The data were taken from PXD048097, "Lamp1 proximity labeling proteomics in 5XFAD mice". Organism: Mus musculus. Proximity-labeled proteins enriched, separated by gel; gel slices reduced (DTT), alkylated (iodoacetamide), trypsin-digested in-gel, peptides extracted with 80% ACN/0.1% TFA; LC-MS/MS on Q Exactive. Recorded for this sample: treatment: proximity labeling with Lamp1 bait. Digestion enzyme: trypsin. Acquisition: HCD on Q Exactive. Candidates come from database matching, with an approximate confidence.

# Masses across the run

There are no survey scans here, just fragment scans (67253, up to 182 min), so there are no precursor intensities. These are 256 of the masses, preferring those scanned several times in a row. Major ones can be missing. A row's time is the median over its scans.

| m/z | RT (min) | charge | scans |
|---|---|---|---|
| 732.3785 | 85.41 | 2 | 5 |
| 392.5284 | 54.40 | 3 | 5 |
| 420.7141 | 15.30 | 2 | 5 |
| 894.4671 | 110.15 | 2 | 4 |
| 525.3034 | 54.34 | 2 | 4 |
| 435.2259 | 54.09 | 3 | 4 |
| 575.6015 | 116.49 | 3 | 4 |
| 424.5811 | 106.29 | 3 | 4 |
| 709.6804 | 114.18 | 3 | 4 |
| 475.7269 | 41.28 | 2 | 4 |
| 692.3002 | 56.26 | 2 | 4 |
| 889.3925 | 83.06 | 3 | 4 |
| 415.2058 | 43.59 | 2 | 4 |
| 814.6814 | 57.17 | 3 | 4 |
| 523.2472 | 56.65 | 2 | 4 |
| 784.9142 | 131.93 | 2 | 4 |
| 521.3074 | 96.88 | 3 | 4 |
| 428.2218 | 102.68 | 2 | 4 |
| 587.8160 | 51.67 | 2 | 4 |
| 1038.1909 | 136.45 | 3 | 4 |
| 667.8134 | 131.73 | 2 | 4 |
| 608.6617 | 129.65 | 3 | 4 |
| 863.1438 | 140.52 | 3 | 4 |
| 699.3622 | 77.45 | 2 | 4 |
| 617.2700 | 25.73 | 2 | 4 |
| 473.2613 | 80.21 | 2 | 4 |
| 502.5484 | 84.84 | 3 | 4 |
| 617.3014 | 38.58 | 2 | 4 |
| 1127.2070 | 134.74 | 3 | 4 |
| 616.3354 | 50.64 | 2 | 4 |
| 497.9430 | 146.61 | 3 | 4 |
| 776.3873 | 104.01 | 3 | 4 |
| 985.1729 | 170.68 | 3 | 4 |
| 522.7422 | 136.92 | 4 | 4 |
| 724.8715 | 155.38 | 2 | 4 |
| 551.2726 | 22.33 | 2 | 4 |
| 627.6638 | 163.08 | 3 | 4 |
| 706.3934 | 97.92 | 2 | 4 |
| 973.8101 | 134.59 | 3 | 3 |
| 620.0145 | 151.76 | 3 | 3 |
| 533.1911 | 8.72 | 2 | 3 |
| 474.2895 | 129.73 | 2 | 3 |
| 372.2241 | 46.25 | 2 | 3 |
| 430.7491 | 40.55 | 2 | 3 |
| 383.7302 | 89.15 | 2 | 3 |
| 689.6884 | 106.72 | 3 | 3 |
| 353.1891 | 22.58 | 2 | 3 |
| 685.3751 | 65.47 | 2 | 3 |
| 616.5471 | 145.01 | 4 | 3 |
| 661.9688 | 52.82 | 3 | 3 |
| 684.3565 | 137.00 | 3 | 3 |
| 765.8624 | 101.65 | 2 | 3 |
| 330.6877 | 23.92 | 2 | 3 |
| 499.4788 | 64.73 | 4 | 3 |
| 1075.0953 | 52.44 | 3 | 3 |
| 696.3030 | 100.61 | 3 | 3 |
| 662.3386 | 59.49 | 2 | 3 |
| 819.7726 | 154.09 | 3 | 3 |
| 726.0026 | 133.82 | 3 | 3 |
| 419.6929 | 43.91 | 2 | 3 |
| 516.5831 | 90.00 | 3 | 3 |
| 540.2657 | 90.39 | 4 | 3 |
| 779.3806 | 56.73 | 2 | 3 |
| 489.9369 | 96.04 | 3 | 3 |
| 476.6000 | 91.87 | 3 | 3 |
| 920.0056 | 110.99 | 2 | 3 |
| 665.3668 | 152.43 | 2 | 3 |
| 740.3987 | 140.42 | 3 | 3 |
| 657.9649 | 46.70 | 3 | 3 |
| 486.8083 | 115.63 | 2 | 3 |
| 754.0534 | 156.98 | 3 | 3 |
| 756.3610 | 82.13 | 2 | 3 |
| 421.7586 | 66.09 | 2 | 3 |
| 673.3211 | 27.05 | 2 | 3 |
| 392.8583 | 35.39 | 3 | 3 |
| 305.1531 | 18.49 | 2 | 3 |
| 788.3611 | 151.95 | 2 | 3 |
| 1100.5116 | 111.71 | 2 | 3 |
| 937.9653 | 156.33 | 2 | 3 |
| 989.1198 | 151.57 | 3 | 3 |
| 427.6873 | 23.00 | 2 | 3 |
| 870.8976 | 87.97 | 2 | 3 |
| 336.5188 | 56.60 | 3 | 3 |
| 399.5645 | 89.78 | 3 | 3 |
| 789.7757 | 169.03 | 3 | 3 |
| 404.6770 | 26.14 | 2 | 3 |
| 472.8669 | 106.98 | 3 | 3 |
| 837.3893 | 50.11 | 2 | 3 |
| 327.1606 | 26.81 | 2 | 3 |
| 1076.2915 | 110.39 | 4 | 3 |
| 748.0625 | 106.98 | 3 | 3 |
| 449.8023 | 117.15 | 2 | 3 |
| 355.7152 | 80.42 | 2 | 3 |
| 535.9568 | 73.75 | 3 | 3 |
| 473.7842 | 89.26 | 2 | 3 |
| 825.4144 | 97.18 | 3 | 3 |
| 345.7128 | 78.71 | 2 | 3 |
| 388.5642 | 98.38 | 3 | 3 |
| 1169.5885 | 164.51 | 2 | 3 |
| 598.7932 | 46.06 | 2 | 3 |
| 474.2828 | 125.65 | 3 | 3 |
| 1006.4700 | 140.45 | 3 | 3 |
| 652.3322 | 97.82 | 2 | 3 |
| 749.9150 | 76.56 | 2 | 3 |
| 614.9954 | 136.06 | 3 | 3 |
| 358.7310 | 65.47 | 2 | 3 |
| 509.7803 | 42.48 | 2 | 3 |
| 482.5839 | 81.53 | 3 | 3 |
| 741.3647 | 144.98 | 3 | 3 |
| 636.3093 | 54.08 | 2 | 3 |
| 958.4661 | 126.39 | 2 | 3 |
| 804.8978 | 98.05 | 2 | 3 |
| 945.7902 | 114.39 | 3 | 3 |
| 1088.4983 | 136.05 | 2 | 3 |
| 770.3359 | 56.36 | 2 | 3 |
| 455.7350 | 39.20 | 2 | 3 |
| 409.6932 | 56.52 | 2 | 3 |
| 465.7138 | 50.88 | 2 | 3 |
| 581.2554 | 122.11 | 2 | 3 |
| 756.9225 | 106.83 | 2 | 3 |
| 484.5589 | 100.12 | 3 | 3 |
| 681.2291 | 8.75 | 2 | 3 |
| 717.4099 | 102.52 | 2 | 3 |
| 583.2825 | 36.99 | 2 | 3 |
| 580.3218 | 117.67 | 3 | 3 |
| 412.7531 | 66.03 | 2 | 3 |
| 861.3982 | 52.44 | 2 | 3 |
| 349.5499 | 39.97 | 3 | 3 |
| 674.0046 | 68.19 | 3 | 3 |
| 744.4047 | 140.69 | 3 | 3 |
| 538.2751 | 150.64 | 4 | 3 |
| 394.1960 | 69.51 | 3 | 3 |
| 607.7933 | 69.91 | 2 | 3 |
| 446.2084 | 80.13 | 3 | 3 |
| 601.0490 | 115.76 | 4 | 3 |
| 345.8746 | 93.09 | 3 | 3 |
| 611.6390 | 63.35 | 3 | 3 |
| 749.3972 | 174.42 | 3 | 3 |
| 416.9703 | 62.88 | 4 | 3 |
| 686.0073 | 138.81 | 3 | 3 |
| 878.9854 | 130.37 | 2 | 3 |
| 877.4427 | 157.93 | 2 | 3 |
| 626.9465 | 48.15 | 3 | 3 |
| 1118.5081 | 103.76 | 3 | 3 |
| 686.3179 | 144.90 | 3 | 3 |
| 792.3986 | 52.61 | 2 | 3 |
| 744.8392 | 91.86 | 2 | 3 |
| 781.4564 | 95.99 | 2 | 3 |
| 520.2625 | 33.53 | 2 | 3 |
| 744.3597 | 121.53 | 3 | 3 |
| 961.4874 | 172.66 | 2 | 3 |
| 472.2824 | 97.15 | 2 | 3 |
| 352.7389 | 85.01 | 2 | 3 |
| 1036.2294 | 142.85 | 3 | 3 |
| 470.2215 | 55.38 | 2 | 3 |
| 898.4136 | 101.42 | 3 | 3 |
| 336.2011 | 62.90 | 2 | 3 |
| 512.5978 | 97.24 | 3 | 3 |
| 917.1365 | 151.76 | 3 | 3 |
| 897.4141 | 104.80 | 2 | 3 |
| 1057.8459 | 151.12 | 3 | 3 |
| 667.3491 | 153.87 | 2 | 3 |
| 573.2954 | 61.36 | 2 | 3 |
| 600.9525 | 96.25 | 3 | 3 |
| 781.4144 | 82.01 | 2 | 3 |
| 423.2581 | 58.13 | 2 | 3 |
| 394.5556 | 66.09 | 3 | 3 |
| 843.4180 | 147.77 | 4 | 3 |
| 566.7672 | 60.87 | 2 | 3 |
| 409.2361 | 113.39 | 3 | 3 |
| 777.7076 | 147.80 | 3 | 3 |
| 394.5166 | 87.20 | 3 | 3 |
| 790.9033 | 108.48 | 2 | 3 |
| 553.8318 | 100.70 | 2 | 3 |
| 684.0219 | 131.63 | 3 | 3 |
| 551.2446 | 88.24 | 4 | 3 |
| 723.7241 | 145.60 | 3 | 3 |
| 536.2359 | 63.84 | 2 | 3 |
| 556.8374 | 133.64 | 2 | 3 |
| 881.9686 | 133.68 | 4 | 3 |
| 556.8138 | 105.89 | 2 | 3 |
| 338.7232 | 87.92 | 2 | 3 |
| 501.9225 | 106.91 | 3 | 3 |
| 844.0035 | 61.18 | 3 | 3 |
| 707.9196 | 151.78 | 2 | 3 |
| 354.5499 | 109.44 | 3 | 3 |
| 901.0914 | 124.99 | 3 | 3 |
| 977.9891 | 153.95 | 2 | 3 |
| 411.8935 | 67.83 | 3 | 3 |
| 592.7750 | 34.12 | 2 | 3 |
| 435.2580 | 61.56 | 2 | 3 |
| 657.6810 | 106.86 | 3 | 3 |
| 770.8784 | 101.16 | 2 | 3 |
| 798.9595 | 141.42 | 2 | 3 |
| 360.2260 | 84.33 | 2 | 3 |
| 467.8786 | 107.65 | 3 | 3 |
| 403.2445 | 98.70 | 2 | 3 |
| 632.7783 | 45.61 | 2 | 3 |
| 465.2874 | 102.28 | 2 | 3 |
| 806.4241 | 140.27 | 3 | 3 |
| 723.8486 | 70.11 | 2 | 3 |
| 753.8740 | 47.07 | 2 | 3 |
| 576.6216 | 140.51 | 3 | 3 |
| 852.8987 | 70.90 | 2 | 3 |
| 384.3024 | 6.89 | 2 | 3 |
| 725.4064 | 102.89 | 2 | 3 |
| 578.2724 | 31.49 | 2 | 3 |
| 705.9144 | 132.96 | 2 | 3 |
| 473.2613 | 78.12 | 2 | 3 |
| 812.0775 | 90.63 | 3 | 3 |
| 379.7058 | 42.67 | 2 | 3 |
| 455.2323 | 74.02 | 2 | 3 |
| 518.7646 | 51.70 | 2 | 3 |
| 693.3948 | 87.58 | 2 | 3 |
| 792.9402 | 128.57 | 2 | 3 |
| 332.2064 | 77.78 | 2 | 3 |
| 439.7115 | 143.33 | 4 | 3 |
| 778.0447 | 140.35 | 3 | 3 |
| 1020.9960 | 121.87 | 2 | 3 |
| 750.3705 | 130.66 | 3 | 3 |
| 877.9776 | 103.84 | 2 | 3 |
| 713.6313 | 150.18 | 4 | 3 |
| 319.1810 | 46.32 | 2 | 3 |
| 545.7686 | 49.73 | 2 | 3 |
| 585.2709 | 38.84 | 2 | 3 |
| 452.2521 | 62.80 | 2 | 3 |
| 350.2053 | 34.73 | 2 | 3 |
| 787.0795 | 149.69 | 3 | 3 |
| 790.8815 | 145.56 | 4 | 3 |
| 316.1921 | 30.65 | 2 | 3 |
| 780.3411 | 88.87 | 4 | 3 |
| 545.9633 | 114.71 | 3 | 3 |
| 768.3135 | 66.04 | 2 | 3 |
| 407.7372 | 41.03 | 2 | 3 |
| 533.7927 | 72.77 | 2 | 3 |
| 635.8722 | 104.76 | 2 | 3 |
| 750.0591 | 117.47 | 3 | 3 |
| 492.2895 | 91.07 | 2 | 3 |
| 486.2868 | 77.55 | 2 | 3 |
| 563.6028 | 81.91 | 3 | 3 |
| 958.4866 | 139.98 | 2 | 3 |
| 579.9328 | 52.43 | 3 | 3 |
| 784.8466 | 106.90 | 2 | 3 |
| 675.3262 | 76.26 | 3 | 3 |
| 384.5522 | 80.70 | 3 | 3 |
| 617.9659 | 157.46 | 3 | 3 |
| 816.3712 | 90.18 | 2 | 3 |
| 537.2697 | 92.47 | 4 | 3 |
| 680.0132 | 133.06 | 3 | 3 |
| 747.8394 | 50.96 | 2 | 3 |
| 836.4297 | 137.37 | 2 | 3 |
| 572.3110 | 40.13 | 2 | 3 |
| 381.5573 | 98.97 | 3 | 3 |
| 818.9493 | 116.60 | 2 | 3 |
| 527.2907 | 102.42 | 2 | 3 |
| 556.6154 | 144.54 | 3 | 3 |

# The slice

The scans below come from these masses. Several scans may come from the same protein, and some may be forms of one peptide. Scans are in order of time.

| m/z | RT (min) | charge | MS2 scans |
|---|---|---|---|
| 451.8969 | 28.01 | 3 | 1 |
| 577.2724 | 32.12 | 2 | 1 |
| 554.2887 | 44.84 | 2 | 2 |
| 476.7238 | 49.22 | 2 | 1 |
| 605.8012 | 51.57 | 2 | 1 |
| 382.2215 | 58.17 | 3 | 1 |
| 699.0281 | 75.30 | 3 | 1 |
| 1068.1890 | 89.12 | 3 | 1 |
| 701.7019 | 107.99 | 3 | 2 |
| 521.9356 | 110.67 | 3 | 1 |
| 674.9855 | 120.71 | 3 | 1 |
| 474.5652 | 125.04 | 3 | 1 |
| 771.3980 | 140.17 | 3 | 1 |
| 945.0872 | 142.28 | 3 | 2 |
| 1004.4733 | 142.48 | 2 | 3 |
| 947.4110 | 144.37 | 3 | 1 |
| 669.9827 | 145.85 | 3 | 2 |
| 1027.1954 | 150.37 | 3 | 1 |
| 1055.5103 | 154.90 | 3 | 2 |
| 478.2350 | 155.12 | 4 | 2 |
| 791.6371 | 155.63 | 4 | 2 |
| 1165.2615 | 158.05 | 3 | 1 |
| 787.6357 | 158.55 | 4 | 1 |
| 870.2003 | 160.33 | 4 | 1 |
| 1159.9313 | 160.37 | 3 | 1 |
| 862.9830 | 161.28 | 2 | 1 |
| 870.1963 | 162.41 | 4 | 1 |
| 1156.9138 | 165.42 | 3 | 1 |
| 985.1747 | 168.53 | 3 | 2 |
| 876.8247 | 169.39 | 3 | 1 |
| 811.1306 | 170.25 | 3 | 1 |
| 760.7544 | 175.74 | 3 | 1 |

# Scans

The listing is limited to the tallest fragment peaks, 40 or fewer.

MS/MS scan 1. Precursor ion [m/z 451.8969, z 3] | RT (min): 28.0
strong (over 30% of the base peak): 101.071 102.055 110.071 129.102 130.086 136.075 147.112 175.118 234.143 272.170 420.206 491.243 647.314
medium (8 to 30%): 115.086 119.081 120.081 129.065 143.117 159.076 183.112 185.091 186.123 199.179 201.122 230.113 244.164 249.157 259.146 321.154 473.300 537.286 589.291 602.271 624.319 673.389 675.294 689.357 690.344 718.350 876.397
Proposed sequence: QVLHGEAQAGESK
Estimated probability: 99%
Other possibilities: nothing close
Protein: Adenylyltransferase and sulfurtransferase MOCS3 (Mocs3, A2BDX3)
Peak labels:
147.112: y1
234.143: y2
420.206: y4
491.243: y5
690.344: y7
876.397: y9
129.102: y1-H2O
130.086: y1-NH3
602.271: y6-NH3
259.146: b5-H2O++
647.314: b6-NH3
718.350: b7-NH3
101.071: a1
129.065: internal AG
102.055: imm E
110.071: imm H

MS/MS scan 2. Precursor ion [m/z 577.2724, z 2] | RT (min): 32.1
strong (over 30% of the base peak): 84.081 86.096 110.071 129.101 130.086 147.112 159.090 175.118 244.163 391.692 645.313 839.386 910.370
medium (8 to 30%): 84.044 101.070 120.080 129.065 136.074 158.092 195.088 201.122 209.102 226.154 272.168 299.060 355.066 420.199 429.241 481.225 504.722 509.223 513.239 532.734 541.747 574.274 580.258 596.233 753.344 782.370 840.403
Proposed sequence: AGWGHASENPK
Estimated probability: 99%
Other possibilities: nothing close
Protein: Acetyl-CoA carboxylase 1 (Acaca, Q5SWU9) (or a close relative)
Peak labels:
147.112: y1
244.163: y2
574.274: y5
645.313: y6
782.370: y7
391.692: y7++
839.386: y8
420.199: y8++
513.239: y9++
541.747: y10++
129.065: b2
509.223: b5
580.258: b6
910.370: b9
129.101: y1-H2O
130.086: y1-NH3
226.154: y2-H2O
504.722: y9-NH3++
532.734: y10-H2O++
101.070: a2
481.225: a5
195.088: internal GH
209.102: internal HA
84.044: imm E-H2O
84.081: imm K-NH3
110.071: imm H
159.090: imm W

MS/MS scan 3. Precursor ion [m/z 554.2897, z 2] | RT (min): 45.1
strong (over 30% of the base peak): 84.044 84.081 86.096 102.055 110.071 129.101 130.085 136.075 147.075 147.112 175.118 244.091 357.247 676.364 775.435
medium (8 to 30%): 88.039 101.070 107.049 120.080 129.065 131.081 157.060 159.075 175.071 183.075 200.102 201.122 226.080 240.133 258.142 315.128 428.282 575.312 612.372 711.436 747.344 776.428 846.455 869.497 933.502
Proposed sequence: SSSAVTM(ox)APIK
Estimated probability: 99%
Other possibilities: nothing close
Protein: Peroxiredoxin-5, mitochondrial (Prdx5, P99029)
Peak labels:
147.112: y1
357.247: y3
428.282: y4
575.312: y5
676.364: y6
775.435: y7
933.502: y9
175.071: b2
129.101: y1-H2O
130.085: y1-NH3
711.436: y7-CH4SO
869.497: y9-CH4SO
157.060: b2-H2O
244.091: b3-H2O
315.128: b4-H2O
147.075: a2
131.081: internal SA-CO
159.075: internal SA
201.122: internal VT
240.133: internal SAV-H2O
258.142: internal SAV
84.081: imm K-NH3
86.096: imm L/I

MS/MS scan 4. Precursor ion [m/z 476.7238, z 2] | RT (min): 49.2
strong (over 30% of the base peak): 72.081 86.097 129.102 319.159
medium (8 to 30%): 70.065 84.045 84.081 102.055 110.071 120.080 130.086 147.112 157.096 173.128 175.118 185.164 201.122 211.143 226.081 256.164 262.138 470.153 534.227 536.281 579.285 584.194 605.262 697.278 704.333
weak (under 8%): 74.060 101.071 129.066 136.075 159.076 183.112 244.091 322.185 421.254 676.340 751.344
Proposed sequence: SVSEMASNK
Estimated probability: 90%
Other possibilities: nothing close
Protein: Phosphodiesterase (Pde4b, B1AWC9)
Peak labels:
147.112: y1
534.227: b5
605.262: b6
129.102: y1-H2O
130.086: y1-NH3
72.081: imm V
84.045: imm E-H2O
84.081: imm K-NH3
102.055: imm E

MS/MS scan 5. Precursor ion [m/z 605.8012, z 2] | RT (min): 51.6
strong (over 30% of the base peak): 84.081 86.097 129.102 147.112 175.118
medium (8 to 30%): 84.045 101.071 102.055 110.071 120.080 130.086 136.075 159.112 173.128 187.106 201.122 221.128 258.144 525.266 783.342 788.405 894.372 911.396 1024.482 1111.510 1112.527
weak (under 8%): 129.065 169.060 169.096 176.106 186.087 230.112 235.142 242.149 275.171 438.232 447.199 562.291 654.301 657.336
Proposed sequence: VSLQEESYQK
Estimated probability: 99%
Other possibilities: nothing close
Protein: Phosphodiesterase (Pde4b, B1AWC9)
Peak labels:
147.112: y1
275.171: y2
438.232: y3
525.266: y4
654.301: y5
783.342: y6
911.396: y7
1024.482: y8
1111.510: y9
187.106: b2
129.102: y1-H2O
130.086: y1-NH3
258.144: y2-NH3
894.372: y7-NH3
447.199: y7-H2O++
169.096: b2-H2O
159.112: a2
173.128: internal SL-CO
201.122: internal SL
242.149: internal LQ
84.045: imm E-H2O
84.081: imm K-NH3
86.097: imm L/I
101.071: imm Q
102.055: imm E
136.075: imm Y

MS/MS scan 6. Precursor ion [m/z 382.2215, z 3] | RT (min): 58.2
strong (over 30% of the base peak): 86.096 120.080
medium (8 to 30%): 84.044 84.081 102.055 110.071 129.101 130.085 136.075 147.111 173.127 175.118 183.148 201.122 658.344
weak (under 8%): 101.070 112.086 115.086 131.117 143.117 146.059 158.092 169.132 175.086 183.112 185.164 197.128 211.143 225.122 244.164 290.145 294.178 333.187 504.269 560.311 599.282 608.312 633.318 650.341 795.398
Proposed sequence: LMREQNILK
Estimated probability: 60%
Other possibilities: nothing close
Peak labels:
147.111: y1
244.164: y4++
201.122: b3++
658.344: b5
129.101: y1-H2O
130.085: y1-NH3
84.044: imm E-H2O
84.081: imm K-NH3
86.096: imm L/I
101.070: imm Q
102.055: imm E
112.086: imm R-NH3

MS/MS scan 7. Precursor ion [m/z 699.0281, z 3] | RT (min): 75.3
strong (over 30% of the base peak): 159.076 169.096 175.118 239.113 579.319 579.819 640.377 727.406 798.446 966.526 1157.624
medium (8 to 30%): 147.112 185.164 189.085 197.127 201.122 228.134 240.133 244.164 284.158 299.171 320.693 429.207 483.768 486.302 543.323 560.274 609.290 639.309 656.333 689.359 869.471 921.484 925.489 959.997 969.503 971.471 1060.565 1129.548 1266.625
Proposed sequence: SASDINLKGDQPAASPGPTLR
Estimated probability: 99%
Other possibilities: nothing close
Protein: SH3 and multiple ankyrin repeat domains protein 3 (Shank3, Q4ACU6)
Peak labels:
175.118: y1
486.302: y4
543.323: y5
640.377: y6
320.693: y6++
727.406: y7
798.446: y8
869.471: y9
966.526: y10
483.768: y10++
1266.625: y13
925.489: y18++
159.076: b2
1129.548: b11
689.359: y14-NH3++
959.997: y19-H2O++
169.096: internal PA
228.134: internal IN
240.133: internal PAA
429.207: internal KGDQ

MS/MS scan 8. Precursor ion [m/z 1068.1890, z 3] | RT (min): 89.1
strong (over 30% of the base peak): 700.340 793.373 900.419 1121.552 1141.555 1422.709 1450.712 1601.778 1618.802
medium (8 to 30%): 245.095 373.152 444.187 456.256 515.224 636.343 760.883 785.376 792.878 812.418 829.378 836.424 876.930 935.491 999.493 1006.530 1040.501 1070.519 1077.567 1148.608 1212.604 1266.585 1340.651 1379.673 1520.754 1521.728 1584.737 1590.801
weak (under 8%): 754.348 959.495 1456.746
Proposed sequence: LGAEEERPGTPELAPAPM(ox)QAAAVAEPM(ox)PSPR
Estimated probability: 99%
Other possibilities: nothing close
Protein: SH3 and multiple ankyrin repeat domains protein 3 (Shank3, Q4ACU6)
Peak labels:
456.256: y4
700.340: y6
829.378: y7
900.419: y8
999.493: y9
1070.519: y10
1141.555: y11
1212.604: y12
1340.651: y13
1584.737: y15
792.878: y15++
876.930: y17++
785.376: b7
1040.501: b10
1266.585: b12
1379.673: b13
1450.712: b14
1618.802: b16
1422.709: b28++
636.343: y6-CH4SO
836.424: y8-CH4SO
935.491: y9-CH4SO
1006.530: y10-CH4SO
1077.567: y11-CH4SO
1148.608: y12-CH4SO
1520.754: y15-CH4SO
1601.778: b16-NH3
1590.801: a16
245.095: internal PM(ox)
373.152: internal PM(ox)Q
444.187: internal APM(ox)Q
515.224: internal PM(ox)QAA
793.373: y15++ isotope

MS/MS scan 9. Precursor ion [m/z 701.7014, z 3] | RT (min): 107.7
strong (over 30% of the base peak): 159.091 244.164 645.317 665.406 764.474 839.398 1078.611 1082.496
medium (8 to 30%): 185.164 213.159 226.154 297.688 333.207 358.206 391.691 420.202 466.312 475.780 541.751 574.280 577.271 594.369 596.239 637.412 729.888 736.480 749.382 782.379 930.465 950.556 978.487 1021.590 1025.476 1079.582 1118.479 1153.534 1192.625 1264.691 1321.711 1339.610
Relative to scan 2, the neutral mass is about 949.55 Da heavier. Shared peaks include scan 2's y2, y5, y6, y7, y7++, y8, y8++ and y10++. Shifted by that mass: scan 2's b2 to 1078.611 (b10 here).
Proposed sequence: RIPVQAVWAGWGHASENPK
Estimated probability: 99%
Other possibilities: nothing close
Protein: Acetyl-CoA carboxylase 1 (Acaca, Q5SWU9) (or a close relative)
Peak labels:
244.164: y2
358.206: y3
574.280: y5
645.317: y6
782.379: y7
391.691: y7++
839.398: y8
420.202: y8++
1025.476: y9
1082.496: y10
541.751: y10++
1153.534: y11
577.271: y11++
1339.610: y12
466.312: b4
594.369: b5
297.688: b5++
665.406: b6
333.207: b6++
764.474: b7
950.556: b8
475.780: b8++
1021.590: b9
1078.611: b10
1264.691: b11
1321.711: b12
729.888: b13++
930.465: b17++
226.154: y2-H2O
637.412: a6
736.480: a7
159.091: imm W

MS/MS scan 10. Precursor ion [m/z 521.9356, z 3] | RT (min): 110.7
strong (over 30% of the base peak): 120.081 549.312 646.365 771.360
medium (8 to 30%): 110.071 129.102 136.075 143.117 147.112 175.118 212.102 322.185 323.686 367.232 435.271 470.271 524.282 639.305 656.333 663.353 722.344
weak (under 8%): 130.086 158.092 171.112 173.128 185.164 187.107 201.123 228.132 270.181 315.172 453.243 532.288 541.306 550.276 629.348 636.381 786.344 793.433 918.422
Proposed sequence: K(me)VNNADDFPNLFR
Estimated probability: 75%
Other possibilities: nothing close
Protein: Acetyl-CoA carboxylase 1 (Acaca, Q5SWU9), if the peptide is right
Peak labels:
175.118: y1
322.185: y2
435.271: y3
549.312: y4
646.365: y5
323.686: y5++
793.433: y6
470.271: b4
541.306: b5
656.333: b6
771.360: b7
918.422: b8
158.092: y1-NH3
532.288: y4-NH3
315.172: y5-NH3++
453.243: b4-NH3
524.282: b5-NH3
639.305: b6-NH3
212.102: internal PN
228.132: internal NL
120.081: imm F

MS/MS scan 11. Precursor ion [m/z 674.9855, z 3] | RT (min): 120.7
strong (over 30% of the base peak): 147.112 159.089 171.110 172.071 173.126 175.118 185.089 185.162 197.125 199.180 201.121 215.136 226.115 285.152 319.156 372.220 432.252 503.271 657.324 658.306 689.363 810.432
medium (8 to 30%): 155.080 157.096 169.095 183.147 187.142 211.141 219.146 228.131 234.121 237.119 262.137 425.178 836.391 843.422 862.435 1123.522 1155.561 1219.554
Proposed sequence: NGIAFM(ox)GPPSQAM(ox)WALGDK
Estimated probability: 99%
Other possibilities: nothing close
Protein: Acetyl-CoA carboxylase 1 (Acaca, Q5SWU9)
Peak labels:
147.112: y1
262.137: y2
319.156: y3
432.252: y4
503.271: y5
689.363: y6
836.391: y7
1219.554: y11
172.071: b2
285.152: b3
159.089: imm W

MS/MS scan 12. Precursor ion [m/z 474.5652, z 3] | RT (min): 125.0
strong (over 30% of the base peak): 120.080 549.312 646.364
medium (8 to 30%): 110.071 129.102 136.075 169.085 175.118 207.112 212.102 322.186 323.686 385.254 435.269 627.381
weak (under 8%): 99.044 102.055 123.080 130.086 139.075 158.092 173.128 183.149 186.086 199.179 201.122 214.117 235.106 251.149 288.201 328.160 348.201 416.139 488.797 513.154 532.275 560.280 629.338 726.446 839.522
Proposed sequence: VNNADDFPNLFR
Estimated probability: 99%
Other possibilities: nothing close
Protein: Acetyl-CoA carboxylase 1 (Acaca, Q5SWU9)
Peak labels:
175.118: y1
322.186: y2
435.269: y3
549.312: y4
646.364: y5
323.686: y5++
214.117: b2
328.160: b3
158.092: y1-NH3
629.338: y5-NH3
186.086: internal NA
212.102: internal PN
416.139: internal NADD
120.080: imm F

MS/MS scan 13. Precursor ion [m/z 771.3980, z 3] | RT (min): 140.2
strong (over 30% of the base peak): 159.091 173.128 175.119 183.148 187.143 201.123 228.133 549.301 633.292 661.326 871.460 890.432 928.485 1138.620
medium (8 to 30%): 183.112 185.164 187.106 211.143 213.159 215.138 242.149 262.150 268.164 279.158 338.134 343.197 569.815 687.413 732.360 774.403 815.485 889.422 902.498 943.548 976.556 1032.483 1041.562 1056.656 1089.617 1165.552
Proposed sequence: LGAGAAGLYDPSTPLGPLPYPER
Estimated probability: 90%
Other possibilities: nothing close
Protein: SH3 and multiple ankyrin repeat domains protein 3 (Shank3, Q4ACU6)
Peak labels:
175.119: y1
661.326: y5
871.460: y7
928.485: y8
1041.562: y9
1138.620: y10
569.815: y10++
242.149: b3
774.403: b9
268.164: internal PLG

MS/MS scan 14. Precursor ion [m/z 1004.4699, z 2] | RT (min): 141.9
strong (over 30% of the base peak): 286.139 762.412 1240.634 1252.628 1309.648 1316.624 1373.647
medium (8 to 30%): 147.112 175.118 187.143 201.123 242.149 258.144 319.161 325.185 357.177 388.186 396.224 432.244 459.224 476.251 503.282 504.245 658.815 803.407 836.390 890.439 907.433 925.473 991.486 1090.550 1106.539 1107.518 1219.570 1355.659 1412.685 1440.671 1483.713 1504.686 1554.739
Against scan 11, the neutral mass is about 15.01 Da lighter. Shared peaks include scan 11's y1, y3, y4, y5, y7 and y11.
Proposed sequence: N(deam)GIAFMGPPSQAM(ox)WALGDK
Estimated probability: 90%
Other possibilities: N(deam)GIAFMGPPSQAMW(ox)ALGDK - 5%
The doubt is over which residue is modified.
Protein: Acetyl-CoA carboxylase 1 (Acaca, Q5SWU9)
Peak labels, taking the likeliest candidate:
147.112: y1
319.161: y3
432.244: y4
503.282: y5
836.390: y7
907.433: y8
1219.570: y11
1316.624: y12
658.815: y12++
1373.647: y13
1504.686: y14
286.139: b3
357.177: b4
504.245: b5
1252.628: y12-CH4SO
1309.648: y13-CH4SO
258.144: a3
476.251: a5
242.149: internal GIA

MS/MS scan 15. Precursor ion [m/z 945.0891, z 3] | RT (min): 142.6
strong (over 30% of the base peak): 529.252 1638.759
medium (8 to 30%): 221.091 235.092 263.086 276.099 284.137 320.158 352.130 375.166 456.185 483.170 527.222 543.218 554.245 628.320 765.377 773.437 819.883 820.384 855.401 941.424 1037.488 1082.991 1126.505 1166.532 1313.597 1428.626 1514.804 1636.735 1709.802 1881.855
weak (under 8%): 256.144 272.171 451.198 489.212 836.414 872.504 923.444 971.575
Proposed sequence: MMYGVSPWGDAPIDFENSAHVPC(cam)PR
Estimated probability: 99%
Other possibilities: nothing close
Protein: Acetyl-CoA carboxylase 1 (Acaca, Q5SWU9)
Peak labels:
272.171: y2
529.252: y4
628.320: y5
765.377: y6
836.414: y7
923.444: y8
1037.488: y9
1166.532: y10
1313.597: y11
1428.626: y12
1638.759: y14
819.883: y14++
1709.802: y15
855.401: y15++
1881.855: y17
941.424: y17++
1082.991: y19++
1126.505: y20++
263.086: b2
483.170: b4
235.092: a2
221.091: internal YG
256.144: internal PW-CO
284.137: internal PW
320.158: internal YGV
352.130: internal MYG
451.198: internal MYGV
456.185: internal PWGD
527.222: internal PWGDA
820.384: y14++ isotope
Further peaks fit a co-eluting peptide: M(ox)QVNAEEVVVGDLVEIK/2 at m/z 944.49, with b2 276.099, b3 375.166, b4 489.212, y7 773.437, y8 872.504, y9 971.575

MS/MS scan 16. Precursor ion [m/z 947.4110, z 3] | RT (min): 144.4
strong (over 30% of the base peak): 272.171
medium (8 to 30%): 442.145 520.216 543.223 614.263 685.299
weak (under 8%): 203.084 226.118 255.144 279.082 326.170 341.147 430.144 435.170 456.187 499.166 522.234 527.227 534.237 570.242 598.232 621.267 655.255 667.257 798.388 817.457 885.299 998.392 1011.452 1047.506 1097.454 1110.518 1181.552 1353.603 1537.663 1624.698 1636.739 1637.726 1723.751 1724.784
Proposed sequence: M(ox)MYGVSPWGDAPIDFENSAHVPC(triox)PR
Estimated probability: 25%
Other possibilities: MM(ox)YGVSPWGDAPIDFENSAHVPC(triox)PR - 15%
The doubt is over which residue is modified.
Protein: Acetyl-CoA carboxylase 1 (Acaca, Q5SWU9), if the peptide is right
Peak labels, taking the likeliest candidate:
272.171: y2
520.216: y4
279.082: b2
442.145: b3
499.166: b4
598.232: b5
255.144: y2-NH3
570.242: y10-H2O++
435.170: b4-CH4SO
534.237: b5-CH4SO
621.267: b6-CH4SO
667.257: b6-H2O
326.170: internal PID
341.147: internal GDAP
456.187: internal PWGD
527.227: internal PWGDA

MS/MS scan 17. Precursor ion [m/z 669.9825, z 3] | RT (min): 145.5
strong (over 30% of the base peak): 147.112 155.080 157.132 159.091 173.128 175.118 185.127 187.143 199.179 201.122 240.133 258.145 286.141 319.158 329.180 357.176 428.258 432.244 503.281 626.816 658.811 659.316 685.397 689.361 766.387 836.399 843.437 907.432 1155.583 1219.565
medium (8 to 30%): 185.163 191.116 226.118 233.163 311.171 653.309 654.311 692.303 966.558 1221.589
The same neutral mass as scan 14, at another charge, but 4 min later. Recurring here: scan 14's y1, y3, y4, y5, y7, y8, y11 and y12++.
Proposed sequence: N(deam)GIAFMGPPSQAM(ox)WALGDK
Estimated probability: 95%
Other possibilities: nothing close
Protein: Acetyl-CoA carboxylase 1 (Acaca, Q5SWU9)
Peak labels:
147.112: y1
319.158: y3
432.244: y4
503.281: y5
689.361: y6
836.399: y7
907.432: y8
1219.565: y11
658.811: y12++
286.141: b3
357.176: b4
692.303: b7
843.437: y8-CH4SO
1155.583: y11-CH4SO
626.816: y12-CH4SO++
258.145: a3
329.180: a4
155.080: internal GP
157.132: internal IA-CO
185.127: internal IA
159.091: imm W
659.316: y12++ isotope

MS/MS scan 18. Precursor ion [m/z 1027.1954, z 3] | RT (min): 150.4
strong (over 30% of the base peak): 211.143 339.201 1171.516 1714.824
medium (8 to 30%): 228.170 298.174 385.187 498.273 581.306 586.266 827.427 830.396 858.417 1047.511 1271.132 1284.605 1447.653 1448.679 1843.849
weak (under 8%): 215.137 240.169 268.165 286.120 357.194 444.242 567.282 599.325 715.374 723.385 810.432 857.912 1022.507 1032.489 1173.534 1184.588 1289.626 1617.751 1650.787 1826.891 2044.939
Proposed sequence: SLPLQPGMVITVEPGIYIPEDDRDAPEK
Estimated probability: 90%
Other possibilities: nothing close
Protein: Xaa-Pro aminopeptidase 3 (Xpnpep3, B7ZMP1)
Peak labels:
444.242: y4
715.374: y6
830.396: y7
1171.516: y10
586.266: y10++
1284.605: y11
1447.653: y12
1617.751: y14
1714.824: y15
857.912: y15++
1843.849: y16
1022.507: y18++
1271.132: y23++
298.174: b3
211.143: internal LP
215.137: internal IT
268.165: internal PGI
286.120: internal PGM
339.201: internal PLQ
385.187: internal PGMV
498.273: internal PGMVI

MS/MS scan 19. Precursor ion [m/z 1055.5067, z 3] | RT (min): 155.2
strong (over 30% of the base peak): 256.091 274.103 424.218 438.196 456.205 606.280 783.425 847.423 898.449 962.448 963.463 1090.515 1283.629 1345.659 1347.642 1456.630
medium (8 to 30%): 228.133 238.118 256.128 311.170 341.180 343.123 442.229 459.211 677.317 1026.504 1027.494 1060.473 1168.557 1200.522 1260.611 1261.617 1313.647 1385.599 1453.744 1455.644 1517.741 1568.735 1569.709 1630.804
Proposed sequence: EGSLSPASVSSDTLSDLGISGLQDGLAFHM(ox)R at M+1
Estimated probability: 90%
Other possibilities: nothing close
Protein: Acetyl-CoA carboxylase 1 (Acaca, Q5SWU9)
Peak labels:
459.211: y3
606.280: y4
677.317: y5
847.423: y7
424.218: y7++
962.448: y8
1090.515: y9
1260.611: y11
1347.642: y12
1517.741: y14
1168.557: y22++
1261.617: y24++
1345.659: y26++
274.103: b3
783.425: y7-CH4SO
898.449: y8-CH4SO
1026.504: y9-CH4SO
1453.744: y14-CH4SO
1313.647: y26-CH4SO++
256.091: b3-H2O
456.205: b5-H2O
1200.522: b13-H2O
238.118: internal SPA-H2O
256.128: internal SPA
442.229: internal PASVS

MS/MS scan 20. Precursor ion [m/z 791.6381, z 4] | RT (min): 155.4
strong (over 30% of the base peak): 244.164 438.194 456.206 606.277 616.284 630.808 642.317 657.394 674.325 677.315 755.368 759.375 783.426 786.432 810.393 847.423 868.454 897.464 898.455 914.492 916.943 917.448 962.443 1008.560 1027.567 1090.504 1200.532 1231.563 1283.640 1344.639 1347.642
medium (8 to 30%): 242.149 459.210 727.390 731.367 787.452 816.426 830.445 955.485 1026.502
Proposed sequence: EGSLSPASVSSDTLSDLGISGLQDGLAFHM(ox)R
Estimated probability: 90%
Other possibilities: nothing close
Protein: Acetyl-CoA carboxylase 1 (Acaca, Q5SWU9)
Peak labels:
459.210: y3
606.277: y4
677.315: y5
847.423: y7
962.443: y8
1090.504: y9
630.808: y11++
1347.642: y12
674.325: y12++
759.375: y14++
916.943: y17++
783.426: y7-CH4SO
1026.502: y9-CH4SO
1283.640: y12-CH4SO
456.206: b5-H2O
810.393: b9-H2O
1200.532: b13-H2O
242.149: internal GLA
917.448: y17++ isotope

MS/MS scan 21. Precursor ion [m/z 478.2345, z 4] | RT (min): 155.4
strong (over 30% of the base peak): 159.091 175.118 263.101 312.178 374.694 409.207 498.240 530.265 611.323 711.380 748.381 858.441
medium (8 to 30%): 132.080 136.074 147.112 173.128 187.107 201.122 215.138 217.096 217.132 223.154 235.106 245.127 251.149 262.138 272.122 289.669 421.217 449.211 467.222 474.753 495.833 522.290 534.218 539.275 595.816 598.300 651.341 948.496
Proposed sequence: FDVGDWLESIHLGEHR
Estimated probability: 99%
Other possibilities: nothing close
Protein: SH3 and multiple ankyrin repeat domains protein 3 (Shank3, Q4ACU6)
Peak labels:
175.118: y1
312.178: y2
498.240: y4
611.323: y5
748.381: y6
374.694: y6++
948.496: y8
474.753: y8++
539.275: y9++
595.816: y10++
263.101: b2
534.218: b5
530.265: y9-H2O++
235.106: a2
173.128: internal SI-CO
201.122: internal SI
223.154: internal IH-CO
251.149: internal IH
272.122: internal DVG
467.222: internal ESIH
159.091: imm W

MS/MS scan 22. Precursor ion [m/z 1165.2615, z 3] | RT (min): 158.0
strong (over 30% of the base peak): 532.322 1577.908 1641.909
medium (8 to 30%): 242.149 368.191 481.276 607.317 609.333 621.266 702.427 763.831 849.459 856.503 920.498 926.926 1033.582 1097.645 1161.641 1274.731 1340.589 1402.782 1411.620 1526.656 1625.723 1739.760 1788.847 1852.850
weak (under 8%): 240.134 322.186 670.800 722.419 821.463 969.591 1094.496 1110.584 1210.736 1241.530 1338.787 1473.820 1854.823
Proposed sequence: LQVEHPC(cam)TEM(ox)VADVNLPAAQLQIAM(ox)GIPLFR
Estimated probability: 99%
Other possibilities: nothing close
Protein: Acetyl-CoA carboxylase 1 (Acaca, Q5SWU9)
Peak labels:
322.186: y2
532.322: y4
702.427: y6
849.459: y7
920.498: y8
1033.582: y9
1161.641: y10
1274.731: y11
1402.782: y12
1473.820: y13
1641.909: y15
821.463: y15++
242.149: b2
607.317: b5
1094.496: b9
1241.530: b10
621.266: b10++
1340.589: b11
670.800: b11++
1411.620: b12
1526.656: b13
763.831: b13++
1625.723: b14
1739.760: b15
1852.850: b16
926.926: b16++
856.503: y8-CH4SO
969.591: y9-CH4SO
1097.645: y10-CH4SO
1338.787: y12-CH4SO
1577.908: y15-CH4SO
1788.847: b16-CH4SO
240.134: internal PAA
368.191: internal PAAQ
481.276: internal PAAQL
609.333: internal PAAQLQ

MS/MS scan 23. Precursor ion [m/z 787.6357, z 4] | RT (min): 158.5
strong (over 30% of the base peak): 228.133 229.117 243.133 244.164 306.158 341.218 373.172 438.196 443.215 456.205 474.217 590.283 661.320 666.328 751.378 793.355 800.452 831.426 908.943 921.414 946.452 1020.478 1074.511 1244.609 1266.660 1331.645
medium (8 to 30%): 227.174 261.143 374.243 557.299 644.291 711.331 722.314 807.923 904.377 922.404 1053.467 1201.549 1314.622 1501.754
Compared with scan 20, this peptide measures about 16.01 Da lighter. Moved by the same mass, divided by the ion's charge: that scan's y5 to 661.320, y7 to 831.426, y8 to 946.452, y9 to 1074.511, y12++ to 666.328.
Proposed sequence: EGSLSPASVSSDTLSDLGISGLQDGLAFHMR
Estimated probability: 90%
Other possibilities: nothing close
Protein: Acetyl-CoA carboxylase 1 (Acaca, Q5SWU9)
Peak labels:
306.158: y2
443.215: y3
590.283: y4
661.320: y5
831.426: y7
946.452: y8
1074.511: y9
1244.609: y11
666.328: y12++
1501.754: y14
751.378: y14++
807.923: y15++
908.943: y17++
474.217: b5
644.291: y5-NH3
1314.622: y12-NH3
456.205: b5-H2O
711.331: b8-H2O
229.117: internal DL
373.172: internal SDLG

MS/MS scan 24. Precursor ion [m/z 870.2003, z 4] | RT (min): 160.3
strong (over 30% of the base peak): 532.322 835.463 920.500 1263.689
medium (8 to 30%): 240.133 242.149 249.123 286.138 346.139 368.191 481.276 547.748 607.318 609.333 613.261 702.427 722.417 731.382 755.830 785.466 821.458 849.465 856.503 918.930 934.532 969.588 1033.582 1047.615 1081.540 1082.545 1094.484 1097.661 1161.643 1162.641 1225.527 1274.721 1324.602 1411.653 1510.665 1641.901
Against scan 22, the neutral mass is about 15.99 Da lighter. Recurring here: scan 22's y6, y7, y8, y9, y10, y11, y15 and y15++. Moved by the same mass, divided by the ion's charge: scan 22's b10 to 1225.527, b10++ to 613.261, b11 to 1324.602, b13 to 1510.665, b13++ to 755.830.
Proposed sequence: LQVEHPC(cam)TEMVADVNLPAAQLQIAM(ox)GIPLFR
Estimated probability: 90%
Other possibilities: nothing close
Protein: Acetyl-CoA carboxylase 1 (Acaca, Q5SWU9)
Peak labels:
532.322: y4
702.427: y6
849.465: y7
920.500: y8
1033.582: y9
1161.643: y10
1274.721: y11
1641.901: y15
821.458: y15++
242.149: b2
607.318: b5
1094.484: b9
547.748: b9++
1225.527: b10
613.261: b10++
1324.602: b11
1510.665: b13
755.830: b13++
918.930: b16++
785.466: y7-CH4SO
856.503: y8-CH4SO
969.588: y9-CH4SO
240.133: internal PAA
286.138: internal VAD
368.191: internal PAAQ
481.276: internal PAAQL
609.333: internal PAAQLQ

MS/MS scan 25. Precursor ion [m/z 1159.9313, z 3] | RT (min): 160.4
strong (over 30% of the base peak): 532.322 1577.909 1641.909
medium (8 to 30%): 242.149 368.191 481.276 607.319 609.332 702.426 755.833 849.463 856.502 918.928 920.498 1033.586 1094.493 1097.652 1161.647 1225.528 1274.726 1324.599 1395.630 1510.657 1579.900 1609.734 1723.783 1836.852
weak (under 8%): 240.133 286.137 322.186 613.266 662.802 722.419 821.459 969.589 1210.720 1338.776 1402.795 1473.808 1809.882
The same neutral mass as scan 24, at another charge and at about the same time. Shared peaks include scan 24's y6, y7, y8, y9, y10, y11, y15 and y15++.
Proposed sequence: LQVEHPC(cam)TEMVADVNLPAAQLQIAM(ox)GIPLFR
Estimated probability: 99%
Other possibilities: nothing close
Protein: Acetyl-CoA carboxylase 1 (Acaca, Q5SWU9)
Peak labels:
322.186: y2
532.322: y4
702.426: y6
849.463: y7
920.498: y8
1033.586: y9
1161.647: y10
1274.726: y11
1402.795: y12
1473.808: y13
1641.909: y15
821.459: y15++
242.149: b2
607.319: b5
1094.493: b9
1225.528: b10
613.266: b10++
1324.599: b11
662.802: b11++
1395.630: b12
1510.657: b13
755.833: b13++
1609.734: b14
1723.783: b15
1836.852: b16
918.928: b16++
856.502: y8-CH4SO
969.589: y9-CH4SO
1210.720: y11-CH4SO
1338.776: y12-CH4SO
1577.909: y15-CH4SO
240.133: internal PAA
286.137: internal VAD
368.191: internal PAAQ
481.276: internal PAAQL
609.332: internal PAAQLQ

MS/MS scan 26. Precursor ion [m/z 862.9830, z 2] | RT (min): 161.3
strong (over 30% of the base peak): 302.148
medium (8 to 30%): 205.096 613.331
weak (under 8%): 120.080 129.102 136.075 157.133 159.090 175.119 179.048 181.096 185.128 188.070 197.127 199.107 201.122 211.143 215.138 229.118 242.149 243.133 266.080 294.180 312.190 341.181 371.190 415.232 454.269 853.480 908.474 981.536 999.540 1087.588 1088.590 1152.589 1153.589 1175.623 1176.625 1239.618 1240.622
Proposed sequence: IASSIVAQTAGIPTLPW
Estimated probability: 90%
Other possibilities: nothing close
Protein: Acetyl-CoA carboxylase 1 (Acaca, Q5SWU9)
Peak labels:
205.096: y1
302.148: y2
415.232: y3
613.331: y5
185.128: b2
999.540: b11
341.181: b4-H2O
853.480: b9-H2O
981.536: b11-H2O
157.133: a2
181.096: internal PT-H2O
197.127: internal TL-H2O
199.107: internal PT
201.122: internal SI
211.143: internal IP
215.138: internal TL
242.149: internal AGI
294.180: internal IPT-H2O
312.190: internal IPT
159.090: imm W

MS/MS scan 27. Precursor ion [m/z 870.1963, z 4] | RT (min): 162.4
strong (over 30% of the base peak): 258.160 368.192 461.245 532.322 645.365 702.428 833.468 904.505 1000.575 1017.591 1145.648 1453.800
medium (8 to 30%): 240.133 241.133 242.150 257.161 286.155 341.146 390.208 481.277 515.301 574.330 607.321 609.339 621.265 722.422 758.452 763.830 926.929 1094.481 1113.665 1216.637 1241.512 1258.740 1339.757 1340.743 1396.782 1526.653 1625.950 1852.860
The same neutral mass as scan 25, in a different charge state, but 2 min later. A modification may sit on another residue here, which would move the fragments between the two sites. Recurring here: scan 25's b2, b5, b9, y4 and y6.
Proposed sequence: LQVEHPC(cam)TEM(ox)VADVNLPAAQLQIAMGIPLFR
Estimated probability: 90%
Other possibilities: nothing close
Protein: Acetyl-CoA carboxylase 1 (Acaca, Q5SWU9)
Peak labels:
532.322: y4
702.428: y6
833.468: y7
904.505: y8
1017.591: y9
1145.648: y10
1258.740: y11
242.150: b2
607.321: b5
1094.481: b9
1241.512: b10
621.265: b10++
1526.653: b13
763.830: b13++
1852.860: b16
926.929: b16++
515.301: y4-NH3
1000.575: y9-NH3
240.133: internal PAA
368.192: internal PAAQ
481.277: internal PAAQL
Further peaks fit a co-eluting peptide: WVGGPEIELIAIATGGR/2 at m/z 869.98, with b2 286.155, y4 390.208, y5 461.245, y6 574.330, y7 645.365, y8 758.452, y11 1113.665, y13 1339.757, y14 1396.782, y15 1453.800

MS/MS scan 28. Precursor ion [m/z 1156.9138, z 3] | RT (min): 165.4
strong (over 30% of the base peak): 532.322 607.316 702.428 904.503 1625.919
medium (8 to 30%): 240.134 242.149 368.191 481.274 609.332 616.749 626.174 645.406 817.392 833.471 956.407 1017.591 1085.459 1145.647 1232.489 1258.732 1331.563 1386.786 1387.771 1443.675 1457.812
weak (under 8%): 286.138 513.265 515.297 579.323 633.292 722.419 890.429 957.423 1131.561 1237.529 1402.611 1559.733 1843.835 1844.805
Compared with scan 27, this peptide measures about 9.04 Da lighter. Recurring here: scan 27's b5, y4, y6, y7, y8, y9, y10 and y11. Moved by the same mass, divided by the ion's charge: that scan's b9 to 1085.459, b10 to 1232.489, b10++ to 616.749, b16 to 1843.835.
Proposed sequence: LQVEHPC(triox)TEM(ox)VADVNLPAAQLQIAMGIPLFR
Estimated probability: 85%
Other possibilities: nothing close
Protein: Acetyl-CoA carboxylase 1 (Acaca, Q5SWU9)
Peak labels:
532.322: y4
645.406: y5
702.428: y6
833.471: y7
904.503: y8
1017.591: y9
1145.647: y10
1258.732: y11
1386.786: y12
1457.812: y13
1625.919: y15
242.149: b2
607.316: b5
956.407: b8
1085.459: b9
1232.489: b10
616.749: b10++
1331.563: b11
1402.611: b12
1843.835: b16
515.297: y4-NH3
579.323: a5
240.134: internal PAA
286.138: internal VAD
368.191: internal PAAQ
481.274: internal PAAQL
609.332: internal PAAQLQ
626.174: internal PC(triox)TEM(ox)

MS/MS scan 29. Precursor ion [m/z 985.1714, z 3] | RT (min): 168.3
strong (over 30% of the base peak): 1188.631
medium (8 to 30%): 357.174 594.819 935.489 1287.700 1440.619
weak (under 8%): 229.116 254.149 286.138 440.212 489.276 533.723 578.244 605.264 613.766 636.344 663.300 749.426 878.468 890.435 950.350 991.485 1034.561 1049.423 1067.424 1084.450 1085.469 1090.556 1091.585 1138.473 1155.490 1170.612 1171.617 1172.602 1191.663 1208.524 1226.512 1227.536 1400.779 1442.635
Proposed sequence: ENEDGPQNTVAAVDLLVPGVGELFGGSLR
Estimated probability: 99%
Other possibilities: nothing close
Protein: Asparaginyl-tRNA synthetase (Nars2, Q8BGV0)
Peak labels:
489.276: y5
636.344: y6
749.426: y7
878.468: y8
935.489: y9
1034.561: y10
1091.585: y11
1188.631: y12
594.819: y12++
1287.700: y13
1400.779: y14
1084.450: b10
1155.490: b11
1226.512: b12
1440.619: b14
1170.612: y12-H2O
1067.424: b10-NH3
229.116: internal DL
254.149: internal VPG
286.138: internal AVD
357.174: internal AAVD
440.212: internal PGVGE
1171.617: y12-H2O isotope

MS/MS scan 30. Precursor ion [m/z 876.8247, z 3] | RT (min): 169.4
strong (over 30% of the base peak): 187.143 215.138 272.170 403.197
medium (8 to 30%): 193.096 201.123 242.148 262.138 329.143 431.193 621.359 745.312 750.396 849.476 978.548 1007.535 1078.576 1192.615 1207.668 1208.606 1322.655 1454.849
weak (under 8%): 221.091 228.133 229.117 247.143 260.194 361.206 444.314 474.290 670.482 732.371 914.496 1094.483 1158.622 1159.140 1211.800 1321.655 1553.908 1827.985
Proposed sequence: TLVDNIQQYVEDGKNQLLLALLK
Estimated probability: 90%
Other possibilities: nothing close
Protein: Phosphatidylinositol 3,4,5-trisphosphate-dependent Rac exchanger 1 protein (Prex1, Q69ZK0)
Peak labels:
260.194: y2
187.143: y3++
444.314: y4
670.482: y6
1454.849: y13
1553.908: y14
1207.668: y21++
215.138: b2
329.143: internal VDN

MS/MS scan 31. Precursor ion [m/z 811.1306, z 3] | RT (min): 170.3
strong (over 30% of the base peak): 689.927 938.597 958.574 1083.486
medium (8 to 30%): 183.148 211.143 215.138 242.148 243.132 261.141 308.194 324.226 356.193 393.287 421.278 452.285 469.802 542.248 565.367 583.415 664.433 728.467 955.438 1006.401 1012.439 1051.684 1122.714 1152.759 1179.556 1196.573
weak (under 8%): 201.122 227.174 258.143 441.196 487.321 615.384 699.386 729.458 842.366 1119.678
Proposed sequence: LQNPDLDSEALLALPLLQLVQK
Estimated probability: 99%
Other possibilities: nothing close
Protein: Fatty-acid amide hydrolase 1 (Faah, O08914)
Peak labels:
487.321: y4
615.384: y5
308.194: y5++
728.467: y6
421.278: y7++
938.597: y8
469.802: y8++
1051.684: y9
1122.714: y10
242.148: b2
356.193: b3
1012.439: b9
1083.486: b10
1196.573: b11
258.143: y2-NH3
1179.556: b11-NH3
183.148: internal LP-CO
211.143: internal LP
227.174: internal LL
324.226: internal LPL
441.196: internal PDLD
452.285: internal PLLQ
565.367: internal PLLQL
664.433: internal PLLQLV

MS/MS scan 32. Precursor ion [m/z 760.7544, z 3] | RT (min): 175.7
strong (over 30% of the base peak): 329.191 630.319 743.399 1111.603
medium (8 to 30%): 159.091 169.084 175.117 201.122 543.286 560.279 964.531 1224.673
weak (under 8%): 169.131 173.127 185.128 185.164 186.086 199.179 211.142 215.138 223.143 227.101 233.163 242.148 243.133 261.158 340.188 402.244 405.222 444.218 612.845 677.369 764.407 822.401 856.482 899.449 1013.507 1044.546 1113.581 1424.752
Proposed sequence: LPLPVVTDEFIEALLSVDPGR
Estimated probability: 99%
Other possibilities: nothing close
Protein: Rapamycin-insensitive companion of mTOR (Rictor, Q6QI06)
Peak labels:
175.117: y1
329.191: y3
444.218: y4
543.286: y5
630.319: y6
743.399: y7
856.482: y8
211.142: b2
964.531: b9
1111.603: b10
1224.673: b11
1424.752: b13
822.401: y15-H2O++
173.127: internal VT-CO
185.128: internal AL
201.122: internal VT
215.138: internal IE-CO
233.163: internal FI-CO
243.133: internal IE
261.158: internal FI

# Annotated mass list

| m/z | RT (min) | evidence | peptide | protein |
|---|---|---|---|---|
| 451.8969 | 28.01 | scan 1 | QVLHGEAQAGESK | Mocs3 |
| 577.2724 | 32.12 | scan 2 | AGWGHASENPK | Acaca (or a close relative) |
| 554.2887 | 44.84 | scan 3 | SSSAVTM(ox)APIK | Prdx5 |
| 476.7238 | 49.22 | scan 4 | SVSEMASNK | Pde4b |
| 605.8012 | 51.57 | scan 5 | VSLQEESYQK | Pde4b |
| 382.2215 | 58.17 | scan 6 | LMREQNILK (uncertain) | - |
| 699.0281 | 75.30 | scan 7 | SASDINLKGDQPAASPGPTLR | Shank3 |
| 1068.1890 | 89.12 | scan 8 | LGAEEERPGTPELAPAPM(ox)QAAAVAEPM(ox)PSPR | Shank3 |
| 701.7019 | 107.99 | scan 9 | RIPVQAVWAGWGHASENPK | Acaca (or a close relative) |
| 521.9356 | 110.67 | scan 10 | K(me)VNNADDFPNLFR (uncertain) | Acaca, if the peptide is right |
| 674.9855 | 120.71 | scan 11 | NGIAFM(ox)GPPSQAM(ox)WALGDK | Acaca |
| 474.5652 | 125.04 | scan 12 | VNNADDFPNLFR | Acaca |
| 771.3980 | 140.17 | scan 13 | LGAGAAGLYDPSTPLGPLPYPER | Shank3 |
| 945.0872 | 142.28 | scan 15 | MMYGVSPWGDAPIDFENSAHVPC(cam)PR | Acaca |
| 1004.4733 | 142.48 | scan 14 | N(deam)GIAFMGPPSQAM(ox)WALGDK (site uncertain) | Acaca |
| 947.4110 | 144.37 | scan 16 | M(ox)MYGVSPWGDAPIDFENSAHVPC(triox)PR (only a guess) | Acaca, if the peptide is right |
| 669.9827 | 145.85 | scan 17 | N(deam)GIAFMGPPSQAM(ox)WALGDK | Acaca |
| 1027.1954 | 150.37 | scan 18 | SLPLQPGMVITVEPGIYIPEDDRDAPEK | Xpnpep3 |
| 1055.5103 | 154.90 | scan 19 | EGSLSPASVSSDTLSDLGISGLQDGLAFHM(ox)R at M+1 | Acaca |
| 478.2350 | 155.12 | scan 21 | FDVGDWLESIHLGEHR | Shank3 |
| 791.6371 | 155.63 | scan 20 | EGSLSPASVSSDTLSDLGISGLQDGLAFHM(ox)R | Acaca |
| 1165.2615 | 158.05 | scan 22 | LQVEHPC(cam)TEM(ox)VADVNLPAAQLQIAM(ox)GIPLFR | Acaca |
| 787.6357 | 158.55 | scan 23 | EGSLSPASVSSDTLSDLGISGLQDGLAFHMR | Acaca |
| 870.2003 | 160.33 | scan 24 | LQVEHPC(cam)TEMVADVNLPAAQLQIAM(ox)GIPLFR | Acaca |
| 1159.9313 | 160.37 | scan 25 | LQVEHPC(cam)TEMVADVNLPAAQLQIAM(ox)GIPLFR | Acaca |
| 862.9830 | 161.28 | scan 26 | IASSIVAQTAGIPTLPW | Acaca |
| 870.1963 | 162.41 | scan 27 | LQVEHPC(cam)TEM(ox)VADVNLPAAQLQIAMGIPLFR | Acaca |
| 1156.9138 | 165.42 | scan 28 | LQVEHPC(triox)TEM(ox)VADVNLPAAQLQIAMGIPLFR | Acaca |
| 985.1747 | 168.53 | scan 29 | ENEDGPQNTVAAVDLLVPGVGELFGGSLR | Nars2 |
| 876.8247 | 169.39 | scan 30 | TLVDNIQQYVEDGKNQLLLALLK | Prex1 |
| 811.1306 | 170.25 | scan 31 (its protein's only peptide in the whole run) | LQNPDLDSEALLALPLLQLVQK | Faah (rests on one peptide) |
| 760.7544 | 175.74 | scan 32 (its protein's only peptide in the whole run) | LPLPVVTDEFIEALLSVDPGR | Rictor (rests on one peptide) |

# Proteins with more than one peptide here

- Scans 2, 9, 11, 12, 14, 15, 17, 19, 20, 22, 23, 24, 25, 26, 27 and 28: 8 peptides of Acetyl-CoA carboxylase 1 (Acaca, Q5SWU9). These scans cover residues 45-75, 198-216, 224-259, 323-334, 441-471 and 477-501 of its 2345 residues. 2 of the peptides could also come from a close relative. Scans 10 and 16 may belong here too.
- Scans 4 and 5: 2 peptides of Phosphodiesterase (Pde4b, B1AWC9). These scans cover residues 208-217 and 241-249 of its 736 residues.
- Scans 7, 8, 13 and 21: 4 peptides of SH3 and multiple ankyrin repeat domains protein 3 (Shank3, Q4ACU6). These scans cover residues 373-393, 862-884, 1225-1255 and 1670-1685 of its 1730 residues.